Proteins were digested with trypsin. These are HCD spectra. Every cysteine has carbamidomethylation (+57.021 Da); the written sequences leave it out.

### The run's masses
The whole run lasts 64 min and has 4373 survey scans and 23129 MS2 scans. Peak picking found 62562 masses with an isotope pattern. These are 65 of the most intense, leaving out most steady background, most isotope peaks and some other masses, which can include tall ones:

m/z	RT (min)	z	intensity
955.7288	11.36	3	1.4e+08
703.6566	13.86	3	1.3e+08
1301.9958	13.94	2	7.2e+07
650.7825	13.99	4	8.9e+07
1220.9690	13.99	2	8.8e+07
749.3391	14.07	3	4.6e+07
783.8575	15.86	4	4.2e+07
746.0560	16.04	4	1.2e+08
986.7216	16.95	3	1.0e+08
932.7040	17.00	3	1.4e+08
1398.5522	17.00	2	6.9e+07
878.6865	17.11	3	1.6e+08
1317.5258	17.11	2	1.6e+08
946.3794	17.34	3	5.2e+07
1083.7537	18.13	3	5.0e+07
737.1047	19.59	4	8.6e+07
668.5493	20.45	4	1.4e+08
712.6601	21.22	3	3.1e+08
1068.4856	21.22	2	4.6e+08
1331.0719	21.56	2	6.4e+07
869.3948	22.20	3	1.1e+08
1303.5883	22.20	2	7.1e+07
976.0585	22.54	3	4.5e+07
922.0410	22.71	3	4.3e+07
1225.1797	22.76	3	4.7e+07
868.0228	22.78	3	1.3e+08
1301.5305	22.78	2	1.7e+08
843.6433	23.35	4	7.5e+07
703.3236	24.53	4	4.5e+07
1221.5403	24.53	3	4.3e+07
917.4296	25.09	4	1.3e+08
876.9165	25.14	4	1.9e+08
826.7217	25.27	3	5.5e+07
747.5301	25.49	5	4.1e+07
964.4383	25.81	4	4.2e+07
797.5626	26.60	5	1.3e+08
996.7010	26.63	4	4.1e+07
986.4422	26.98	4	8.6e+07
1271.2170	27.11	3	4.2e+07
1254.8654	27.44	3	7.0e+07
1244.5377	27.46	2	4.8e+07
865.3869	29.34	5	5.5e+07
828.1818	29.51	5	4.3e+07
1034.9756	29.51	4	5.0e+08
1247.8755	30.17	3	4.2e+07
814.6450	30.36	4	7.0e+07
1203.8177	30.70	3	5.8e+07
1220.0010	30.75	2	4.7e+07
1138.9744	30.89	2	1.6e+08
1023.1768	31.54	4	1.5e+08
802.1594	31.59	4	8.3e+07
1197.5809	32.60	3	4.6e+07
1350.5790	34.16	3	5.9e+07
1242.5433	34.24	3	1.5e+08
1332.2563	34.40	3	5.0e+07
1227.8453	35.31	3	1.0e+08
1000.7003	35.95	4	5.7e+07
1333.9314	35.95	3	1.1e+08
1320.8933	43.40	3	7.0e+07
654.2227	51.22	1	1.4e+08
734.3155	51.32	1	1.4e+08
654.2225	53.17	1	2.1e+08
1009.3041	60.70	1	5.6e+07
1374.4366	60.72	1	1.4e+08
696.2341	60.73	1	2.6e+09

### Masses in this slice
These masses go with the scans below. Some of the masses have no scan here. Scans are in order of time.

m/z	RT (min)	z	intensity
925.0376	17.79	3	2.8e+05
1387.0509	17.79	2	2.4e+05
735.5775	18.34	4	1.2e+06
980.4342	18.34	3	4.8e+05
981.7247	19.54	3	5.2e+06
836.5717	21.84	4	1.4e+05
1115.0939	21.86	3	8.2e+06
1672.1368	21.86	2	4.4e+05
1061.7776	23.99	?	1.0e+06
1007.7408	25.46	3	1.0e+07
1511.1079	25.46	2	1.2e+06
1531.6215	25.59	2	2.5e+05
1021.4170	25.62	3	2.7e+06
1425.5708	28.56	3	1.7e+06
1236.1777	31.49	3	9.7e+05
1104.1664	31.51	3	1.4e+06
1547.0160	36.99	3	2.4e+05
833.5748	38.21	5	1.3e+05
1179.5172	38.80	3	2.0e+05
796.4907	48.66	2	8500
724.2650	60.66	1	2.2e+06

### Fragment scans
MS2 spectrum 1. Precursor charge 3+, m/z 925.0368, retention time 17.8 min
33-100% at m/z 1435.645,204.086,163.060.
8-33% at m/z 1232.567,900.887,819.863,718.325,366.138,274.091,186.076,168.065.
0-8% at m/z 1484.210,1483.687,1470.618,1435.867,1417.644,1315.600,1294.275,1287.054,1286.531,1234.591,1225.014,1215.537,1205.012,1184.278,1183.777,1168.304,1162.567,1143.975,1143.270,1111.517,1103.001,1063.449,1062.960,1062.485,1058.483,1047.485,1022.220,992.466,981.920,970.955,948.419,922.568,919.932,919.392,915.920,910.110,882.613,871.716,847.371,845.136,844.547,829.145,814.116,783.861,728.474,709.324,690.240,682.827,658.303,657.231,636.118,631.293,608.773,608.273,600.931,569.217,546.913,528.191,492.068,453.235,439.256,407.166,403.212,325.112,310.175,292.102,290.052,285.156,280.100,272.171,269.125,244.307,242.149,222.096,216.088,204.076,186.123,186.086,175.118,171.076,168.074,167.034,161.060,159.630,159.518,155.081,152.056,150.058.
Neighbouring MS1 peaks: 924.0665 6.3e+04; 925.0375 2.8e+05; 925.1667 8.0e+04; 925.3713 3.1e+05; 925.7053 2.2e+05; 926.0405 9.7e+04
Assignments:
175.118	y1
272.171	y2
403.212	y3
631.293	y5
847.371	y7
948.419	y8
1047.485	y9
186.086	b2
285.156	b3
168.074	b2-H2O
168.065	oxonium HexNAc-2H2O
186.076	oxonium HexNAc-H2O
204.086	oxonium HexNAc
366.138	oxonium HexHexNAc
528.191	oxonium Hex2HexNAc
546.913	Y2+++
600.931	Y3+++
718.325	Y1++
819.863	Y2++
900.887	Y3++
981.920	Y4++
1232.567	Y0
1435.645	Y1
Peptide call: ANVTSENNMPR carrying about 1541 Da of N-glycan of unsettled composition
Probability: 0.90
Other possibilities: none close

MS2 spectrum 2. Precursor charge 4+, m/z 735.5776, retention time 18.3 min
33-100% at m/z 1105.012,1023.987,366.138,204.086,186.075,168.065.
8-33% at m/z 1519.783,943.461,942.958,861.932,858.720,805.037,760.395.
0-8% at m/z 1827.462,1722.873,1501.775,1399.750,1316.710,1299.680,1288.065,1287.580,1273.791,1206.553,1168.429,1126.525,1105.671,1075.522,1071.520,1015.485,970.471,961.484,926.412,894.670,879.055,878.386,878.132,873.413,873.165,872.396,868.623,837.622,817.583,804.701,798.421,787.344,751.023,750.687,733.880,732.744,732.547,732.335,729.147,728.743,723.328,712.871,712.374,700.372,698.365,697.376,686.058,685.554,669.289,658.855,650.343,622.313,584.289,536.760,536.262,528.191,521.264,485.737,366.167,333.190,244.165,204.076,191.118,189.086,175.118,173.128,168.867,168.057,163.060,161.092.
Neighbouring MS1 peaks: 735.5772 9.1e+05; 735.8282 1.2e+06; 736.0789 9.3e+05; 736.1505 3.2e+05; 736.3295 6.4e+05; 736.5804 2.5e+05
Assignments:
175.118	y1
584.289	y5
697.376	y6
798.421	y7
961.484	y8
1075.522	y9
168.065	oxonium HexNAc-2H2O
186.075	oxonium HexNAc-H2O
204.086	oxonium HexNAc
366.138	oxonium HexHexNAc
528.191	oxonium Hex2HexNAc
658.855	Y0++
760.395	Y1++
861.932	Y2++
942.958	Y3++
1023.987	Y4++
1105.012	Y5++
1316.710	Y0
1519.783	Y1
1722.873	Y2
943.461	Y3++ isotope
Peptide call: KLN[Glycan:HexNAc4Hex5]YTLSQGHR
Probability: 0.90
Other possibilities: none close

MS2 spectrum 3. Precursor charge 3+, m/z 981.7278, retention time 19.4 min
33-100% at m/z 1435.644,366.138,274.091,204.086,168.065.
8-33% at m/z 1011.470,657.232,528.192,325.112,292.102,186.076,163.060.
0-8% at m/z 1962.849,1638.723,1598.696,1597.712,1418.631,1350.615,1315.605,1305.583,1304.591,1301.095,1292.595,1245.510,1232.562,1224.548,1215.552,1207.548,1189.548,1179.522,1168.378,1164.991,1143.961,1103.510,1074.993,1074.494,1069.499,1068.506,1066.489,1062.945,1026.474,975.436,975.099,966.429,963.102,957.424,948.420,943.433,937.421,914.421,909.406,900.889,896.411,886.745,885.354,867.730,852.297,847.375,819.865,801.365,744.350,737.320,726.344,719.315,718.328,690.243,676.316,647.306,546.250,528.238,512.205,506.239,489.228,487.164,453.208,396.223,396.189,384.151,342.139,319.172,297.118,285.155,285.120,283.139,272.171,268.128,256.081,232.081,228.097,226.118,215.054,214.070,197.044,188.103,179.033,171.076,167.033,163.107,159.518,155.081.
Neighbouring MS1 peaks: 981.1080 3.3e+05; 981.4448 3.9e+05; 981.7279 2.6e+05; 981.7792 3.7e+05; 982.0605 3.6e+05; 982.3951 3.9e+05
Assignments:
272.171	y2
847.375	y7
948.420	y8
285.155	b3
268.128	b3-NH3
168.065	oxonium HexNAc-2H2O
186.076	oxonium HexNAc-H2O
204.086	oxonium HexNAc
274.091	oxonium NeuAc-H2O
292.102	oxonium NeuAc
366.138	oxonium HexHexNAc
528.192	oxonium Hex2HexNAc
657.232	oxonium HexHexNAcNeuAc
718.328	Y1++
819.865	Y2++
900.889	Y3++
1062.945	Y5++
1232.562	Y0
1435.644	Y1
1638.723	Y2
1962.849	Y4
Peptide call: ANVTSENNMPR plus an N-glycan near 1711 Da; its composition is open
Probability: 0.90
Other possibilities: none close

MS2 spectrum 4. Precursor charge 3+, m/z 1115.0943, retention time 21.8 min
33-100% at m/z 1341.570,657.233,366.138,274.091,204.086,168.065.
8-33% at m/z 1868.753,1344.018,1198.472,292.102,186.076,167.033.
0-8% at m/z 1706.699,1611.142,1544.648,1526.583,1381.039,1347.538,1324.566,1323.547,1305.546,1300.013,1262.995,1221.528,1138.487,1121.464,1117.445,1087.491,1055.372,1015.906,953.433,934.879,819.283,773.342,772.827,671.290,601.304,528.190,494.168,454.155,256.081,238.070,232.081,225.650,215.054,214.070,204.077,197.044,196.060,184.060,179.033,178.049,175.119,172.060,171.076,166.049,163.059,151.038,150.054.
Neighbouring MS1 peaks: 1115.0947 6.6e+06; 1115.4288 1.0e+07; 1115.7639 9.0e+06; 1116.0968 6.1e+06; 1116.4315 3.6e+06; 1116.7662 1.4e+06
Assignments:
175.119	y1
494.168	b4
168.065	oxonium HexNAc-2H2O
186.076	oxonium HexNAc-H2O
204.086	oxonium HexNAc
274.091	oxonium NeuAc-H2O
292.102	oxonium NeuAc
366.138	oxonium HexHexNAc
528.190	oxonium Hex2HexNAc
657.233	oxonium HexHexNAcNeuAc
671.290	Y1++
772.827	Y2++
934.879	Y4++
1015.906	Y5++
1138.487	Y0
1341.570	Y1
1544.648	Y2
1706.699	Y3
1868.753	Y4
Peptide call: FGCEIENN[Glycan:HexNAc4Hex5NeuAc2]R
Probability: 0.90
Other possibilities: none close

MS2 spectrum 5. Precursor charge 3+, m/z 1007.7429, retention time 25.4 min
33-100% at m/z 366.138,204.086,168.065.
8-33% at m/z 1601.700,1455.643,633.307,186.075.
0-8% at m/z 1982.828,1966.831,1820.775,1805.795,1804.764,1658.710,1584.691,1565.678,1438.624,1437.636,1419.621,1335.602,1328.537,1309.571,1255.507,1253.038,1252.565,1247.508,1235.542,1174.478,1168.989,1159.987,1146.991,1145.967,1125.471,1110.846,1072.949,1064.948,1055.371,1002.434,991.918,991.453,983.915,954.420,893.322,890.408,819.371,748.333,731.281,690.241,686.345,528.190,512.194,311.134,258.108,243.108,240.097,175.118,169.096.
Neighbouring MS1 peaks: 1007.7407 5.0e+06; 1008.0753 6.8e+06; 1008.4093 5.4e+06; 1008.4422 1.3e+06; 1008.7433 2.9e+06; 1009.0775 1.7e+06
Assignments:
175.118	y1
633.307	y5
748.333	y6
819.371	y7
890.408	y8
991.453	y9
168.065	oxonium HexNAc-2H2O
186.075	oxonium HexNAc-H2O
204.086	oxonium HexNAc
366.138	oxonium HexHexNAc
512.194	oxonium HexHexNAcFuc
528.190	oxonium Hex2HexNAc
991.918	Y4++
1072.949	Y5++
1252.565	Y0
1455.643	Y1
1601.700	Y1+Fuc
1658.710	Y2
1804.764	Y2+Fuc
1820.775	Y3
1982.828	Y4
258.108	AAD internal
Peptide call: N[Glycan:HexNAc4Hex5Fuc1]FTAADWGQSR
Probability: 0.90
Other possibilities: none close

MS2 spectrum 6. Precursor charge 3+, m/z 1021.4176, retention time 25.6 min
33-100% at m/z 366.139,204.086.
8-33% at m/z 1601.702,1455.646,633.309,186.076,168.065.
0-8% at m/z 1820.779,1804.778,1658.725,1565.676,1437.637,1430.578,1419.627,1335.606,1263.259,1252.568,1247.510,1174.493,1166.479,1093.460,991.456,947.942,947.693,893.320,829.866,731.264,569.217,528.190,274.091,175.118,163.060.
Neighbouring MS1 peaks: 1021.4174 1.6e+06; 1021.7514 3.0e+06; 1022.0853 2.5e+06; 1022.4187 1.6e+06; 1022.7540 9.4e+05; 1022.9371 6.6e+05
Assignments:
175.118	y1
633.309	y5
991.456	y9
168.065	oxonium HexNAc-2H2O
186.076	oxonium HexNAc-H2O
204.086	oxonium HexNAc
366.139	oxonium HexHexNAc
528.190	oxonium Hex2HexNAc
829.866	Y2++
1252.568	Y0
1455.646	Y1
1601.702	Y1+Fuc
1658.725	Y2
1804.778	Y2+Fuc
1820.779	Y3
Peptide call: N[Glycan:HexNAc5Hex4Fuc1]FTAADWGQSR
Probability: 0.90
Other possibilities: none close

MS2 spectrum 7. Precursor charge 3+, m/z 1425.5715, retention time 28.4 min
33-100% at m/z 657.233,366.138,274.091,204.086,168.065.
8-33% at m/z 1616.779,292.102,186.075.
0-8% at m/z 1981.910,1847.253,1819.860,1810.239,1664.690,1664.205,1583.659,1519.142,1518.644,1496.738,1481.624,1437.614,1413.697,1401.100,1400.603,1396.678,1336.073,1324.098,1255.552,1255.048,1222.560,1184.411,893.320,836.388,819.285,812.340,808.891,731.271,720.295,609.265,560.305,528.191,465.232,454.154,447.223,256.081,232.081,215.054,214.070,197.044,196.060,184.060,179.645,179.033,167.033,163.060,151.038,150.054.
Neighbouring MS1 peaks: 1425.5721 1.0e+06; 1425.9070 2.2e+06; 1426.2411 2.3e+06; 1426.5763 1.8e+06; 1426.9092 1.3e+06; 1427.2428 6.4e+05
Assignments:
609.265	y5
836.388	y7
465.232	b4
720.295	y6-NH3
447.223	b4-H2O
560.305	b5-H2O
168.065	oxonium HexNAc-2H2O
186.075	oxonium HexNAc-H2O
204.086	oxonium HexNAc
274.091	oxonium NeuAc-H2O
292.102	oxonium NeuAc
366.138	oxonium HexHexNAc
528.191	oxonium Hex2HexNAc
657.233	oxonium HexHexNAcNeuAc
808.891	Y1++
1413.697	Y0
1616.779	Y1
1819.860	Y2
1981.910	Y3
Peptide call: ITYSIVQTN[Glycan:HexNAc5Hex6NeuAc3]CSK
Probability: 0.90
Other possibilities: none close

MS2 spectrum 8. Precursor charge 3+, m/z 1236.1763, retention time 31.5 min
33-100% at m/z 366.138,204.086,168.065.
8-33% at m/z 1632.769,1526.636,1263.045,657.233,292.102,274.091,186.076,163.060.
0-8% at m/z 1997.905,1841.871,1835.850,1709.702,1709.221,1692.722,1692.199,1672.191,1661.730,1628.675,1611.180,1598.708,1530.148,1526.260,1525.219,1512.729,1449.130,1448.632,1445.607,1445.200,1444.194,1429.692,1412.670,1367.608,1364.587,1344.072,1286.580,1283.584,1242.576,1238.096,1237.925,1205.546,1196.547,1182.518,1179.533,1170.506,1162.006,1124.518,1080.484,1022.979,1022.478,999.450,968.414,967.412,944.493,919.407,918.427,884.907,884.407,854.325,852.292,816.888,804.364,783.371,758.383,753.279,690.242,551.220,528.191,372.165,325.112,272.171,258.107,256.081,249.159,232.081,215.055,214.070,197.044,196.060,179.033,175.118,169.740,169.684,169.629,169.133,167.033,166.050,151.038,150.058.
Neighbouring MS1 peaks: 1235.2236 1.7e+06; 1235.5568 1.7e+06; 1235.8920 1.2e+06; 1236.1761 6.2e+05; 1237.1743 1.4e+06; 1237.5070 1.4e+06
Assignments: no ion series assigned
Peptide call: no peptide assigned

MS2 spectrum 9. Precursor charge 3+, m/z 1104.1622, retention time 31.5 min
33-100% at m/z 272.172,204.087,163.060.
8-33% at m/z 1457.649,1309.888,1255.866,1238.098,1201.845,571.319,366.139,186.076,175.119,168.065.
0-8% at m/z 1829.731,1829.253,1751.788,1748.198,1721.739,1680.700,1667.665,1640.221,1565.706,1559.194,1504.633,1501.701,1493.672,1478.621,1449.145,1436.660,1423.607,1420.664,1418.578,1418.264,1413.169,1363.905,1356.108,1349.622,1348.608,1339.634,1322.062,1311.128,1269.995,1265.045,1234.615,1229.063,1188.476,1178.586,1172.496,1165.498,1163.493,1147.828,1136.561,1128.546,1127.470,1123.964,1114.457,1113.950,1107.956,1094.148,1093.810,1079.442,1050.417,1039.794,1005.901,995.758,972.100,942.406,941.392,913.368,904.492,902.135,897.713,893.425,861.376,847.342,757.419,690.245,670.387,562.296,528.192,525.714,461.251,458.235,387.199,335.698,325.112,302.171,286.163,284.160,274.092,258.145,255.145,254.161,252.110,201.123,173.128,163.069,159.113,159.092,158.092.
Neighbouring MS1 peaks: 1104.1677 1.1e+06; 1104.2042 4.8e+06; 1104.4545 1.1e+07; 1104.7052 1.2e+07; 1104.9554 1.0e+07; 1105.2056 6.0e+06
Assignments:
461.251	y3
562.296	y4
1165.498	y9
201.123	b2
302.171	b3
258.145	y2-NH3
284.160	b3-H2O
173.128	a2
168.065	oxonium HexNAc-2H2O
186.076	oxonium HexNAc-H2O
204.087	oxonium HexNAc
366.139	oxonium HexHexNAc
528.192	oxonium Hex2HexNAc
893.425	Y2+++
1136.561	Y0++
1238.098	Y1++
1311.128	Y1+Fuc++
1339.634	Y2++
1420.664	Y3++
1501.701	Y4++
159.092	immonium W
Peptide call: SITVTLGAHN[Glycan:HexNAc2Hex3Fuc1]ITEEEDTWQK
Probability: 0.90
Other possibilities: none close

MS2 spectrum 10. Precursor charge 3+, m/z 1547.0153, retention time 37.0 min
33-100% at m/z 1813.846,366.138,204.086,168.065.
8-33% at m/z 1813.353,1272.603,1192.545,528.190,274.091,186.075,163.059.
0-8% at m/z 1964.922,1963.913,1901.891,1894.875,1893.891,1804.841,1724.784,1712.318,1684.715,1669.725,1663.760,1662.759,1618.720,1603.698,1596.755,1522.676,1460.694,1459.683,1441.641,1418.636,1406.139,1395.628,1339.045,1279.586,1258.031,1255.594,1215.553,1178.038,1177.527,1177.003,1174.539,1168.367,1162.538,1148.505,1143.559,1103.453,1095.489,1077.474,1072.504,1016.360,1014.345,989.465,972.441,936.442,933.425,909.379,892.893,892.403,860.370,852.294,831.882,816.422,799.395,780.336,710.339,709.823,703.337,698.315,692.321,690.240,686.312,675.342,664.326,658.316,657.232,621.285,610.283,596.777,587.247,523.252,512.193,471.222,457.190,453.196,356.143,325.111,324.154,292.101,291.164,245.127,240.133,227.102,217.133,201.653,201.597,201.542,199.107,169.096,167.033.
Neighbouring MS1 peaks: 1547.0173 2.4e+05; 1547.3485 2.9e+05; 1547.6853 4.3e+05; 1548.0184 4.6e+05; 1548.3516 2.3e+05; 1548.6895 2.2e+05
Assignments: no ion series assigned
Peptide call: no peptide assigned

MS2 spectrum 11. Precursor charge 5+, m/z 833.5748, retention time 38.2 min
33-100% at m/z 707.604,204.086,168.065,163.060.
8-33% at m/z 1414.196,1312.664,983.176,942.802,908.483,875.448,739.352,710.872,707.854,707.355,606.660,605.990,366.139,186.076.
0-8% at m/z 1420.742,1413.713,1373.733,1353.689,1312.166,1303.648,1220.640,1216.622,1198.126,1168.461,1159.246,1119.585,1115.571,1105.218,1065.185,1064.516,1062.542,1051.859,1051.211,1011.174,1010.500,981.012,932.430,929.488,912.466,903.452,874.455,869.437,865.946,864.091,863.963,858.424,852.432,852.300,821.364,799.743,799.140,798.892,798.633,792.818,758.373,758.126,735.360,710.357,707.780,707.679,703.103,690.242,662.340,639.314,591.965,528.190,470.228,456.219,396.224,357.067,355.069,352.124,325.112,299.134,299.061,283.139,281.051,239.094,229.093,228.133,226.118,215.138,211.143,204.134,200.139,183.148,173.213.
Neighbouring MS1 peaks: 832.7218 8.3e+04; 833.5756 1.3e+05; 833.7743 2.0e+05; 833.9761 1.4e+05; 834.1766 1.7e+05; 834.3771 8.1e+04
Assignments:
204.134	y2
456.219	y4
739.352	y6
852.432	y7
1216.622	y11
1353.689	y12
863.963	y15++
981.012	y17++
1062.542	y18++
1198.126	y21++
229.093	b2
1010.500	b9
168.065	oxonium HexNAc-2H2O
186.076	oxonium HexNAc-H2O
204.086	oxonium HexNAc
366.139	oxonium HexHexNAc
528.190	oxonium Hex2HexNAc
707.355	Y1++++
758.126	Y2++++
798.633	Y3++++
942.802	Y1+++
1064.516	Y3+++
1312.166	Y0++
1413.713	Y1++
183.148	LP-CO internal
211.143	LP internal
215.138	TL internal
228.133	AGV internal
707.604	Y1++++ isotope
707.854	Y1++++ 2nd isotope
758.373	Y2++++ isotope
1312.664	Y0++ isotope
Peptide call: NN[Glycan:HexNAc2Hex7]GTLYAYIFLHHAGVLPWHDGK
Probability: 0.90
Other possibilities: none close

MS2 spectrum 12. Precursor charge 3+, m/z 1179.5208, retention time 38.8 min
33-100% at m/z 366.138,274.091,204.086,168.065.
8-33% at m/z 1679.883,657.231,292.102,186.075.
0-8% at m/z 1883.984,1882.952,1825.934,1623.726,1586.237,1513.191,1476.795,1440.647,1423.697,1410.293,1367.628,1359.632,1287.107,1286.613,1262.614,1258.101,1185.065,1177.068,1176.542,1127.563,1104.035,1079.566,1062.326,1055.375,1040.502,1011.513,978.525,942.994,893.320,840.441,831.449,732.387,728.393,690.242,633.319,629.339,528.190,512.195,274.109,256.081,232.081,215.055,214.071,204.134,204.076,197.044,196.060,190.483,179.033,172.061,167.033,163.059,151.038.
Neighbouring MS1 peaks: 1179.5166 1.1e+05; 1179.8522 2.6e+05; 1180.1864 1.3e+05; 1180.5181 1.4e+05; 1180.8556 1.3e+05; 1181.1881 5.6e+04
Assignments:
204.134	y2
633.319	y6
732.387	y7
831.449	y8
978.525	y9
1079.566	y10
728.393	b7-NH3
168.065	oxonium HexNAc-2H2O
186.075	oxonium HexNAc-H2O
204.086	oxonium HexNAc
274.091	oxonium NeuAc-H2O
292.102	oxonium NeuAc
366.138	oxonium HexHexNAc
512.195	oxonium HexHexNAcFuc
528.190	oxonium Hex2HexNAc
657.231	oxonium HexHexNAcNeuAc
840.441	Y1++
1104.035	Y4++
1185.065	Y5++
1476.795	Y0
1679.883	Y1
1825.934	Y1+Fuc
1882.952	Y2
Peptide call: VAN[Glycan:HexNAc4Hex5Fuc1NeuAc1]LTFVVNSLDGK
Probability: 0.90
Other possibilities: none close

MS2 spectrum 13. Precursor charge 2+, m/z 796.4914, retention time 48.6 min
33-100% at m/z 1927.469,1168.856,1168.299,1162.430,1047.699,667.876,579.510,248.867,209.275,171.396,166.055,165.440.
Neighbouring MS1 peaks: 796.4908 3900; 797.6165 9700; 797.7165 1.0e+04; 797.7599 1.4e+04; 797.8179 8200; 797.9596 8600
Assignments:
1047.699	b9
Peptide call: LLPGQLRRLQELR
Probability: 0.40
Other possibilities: something else (prob. 0.60)

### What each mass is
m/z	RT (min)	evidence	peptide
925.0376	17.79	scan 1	ANVTSENNMPR plus an N-glycan near 1541 Da; its composition is open
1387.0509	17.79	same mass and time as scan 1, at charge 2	ANVTSENNMPR plus an N-glycan near 1541 Da; its composition is open
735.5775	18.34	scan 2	KLN[Glycan:HexNAc4Hex5]YTLSQGHR
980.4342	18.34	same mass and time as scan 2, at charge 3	KLN[Glycan:HexNAc4Hex5]YTLSQGHR
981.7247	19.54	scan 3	ANVTSENNMPR plus an N-glycan near 1711 Da; its composition is open
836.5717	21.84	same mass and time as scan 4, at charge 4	FGCEIENN[Glycan:HexNAc4Hex5NeuAc2]R
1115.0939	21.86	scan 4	FGCEIENN[Glycan:HexNAc4Hex5NeuAc2]R
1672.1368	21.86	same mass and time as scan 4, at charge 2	FGCEIENN[Glycan:HexNAc4Hex5NeuAc2]R
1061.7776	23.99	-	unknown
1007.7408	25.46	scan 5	N[Glycan:HexNAc4Hex5Fuc1]FTAADWGQSR
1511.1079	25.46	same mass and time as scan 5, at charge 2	N[Glycan:HexNAc4Hex5Fuc1]FTAADWGQSR
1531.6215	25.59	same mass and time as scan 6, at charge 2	N[Glycan:HexNAc5Hex4Fuc1]FTAADWGQSR
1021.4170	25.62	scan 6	N[Glycan:HexNAc5Hex4Fuc1]FTAADWGQSR
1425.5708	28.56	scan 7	ITYSIVQTN[Glycan:HexNAc5Hex6NeuAc3]CSK
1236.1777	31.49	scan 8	unknown
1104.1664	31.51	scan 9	SITVTLGAHN[Glycan:HexNAc2Hex3Fuc1]ITEEEDTWQK
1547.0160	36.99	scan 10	unknown
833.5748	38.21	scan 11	NN[Glycan:HexNAc2Hex7]GTLYAYIFLHHAGVLPWHDGK
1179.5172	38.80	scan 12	VAN[Glycan:HexNAc4Hex5Fuc1NeuAc1]LTFVVNSLDGK
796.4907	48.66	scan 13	LLPGQLRRLQELR (only a guess)
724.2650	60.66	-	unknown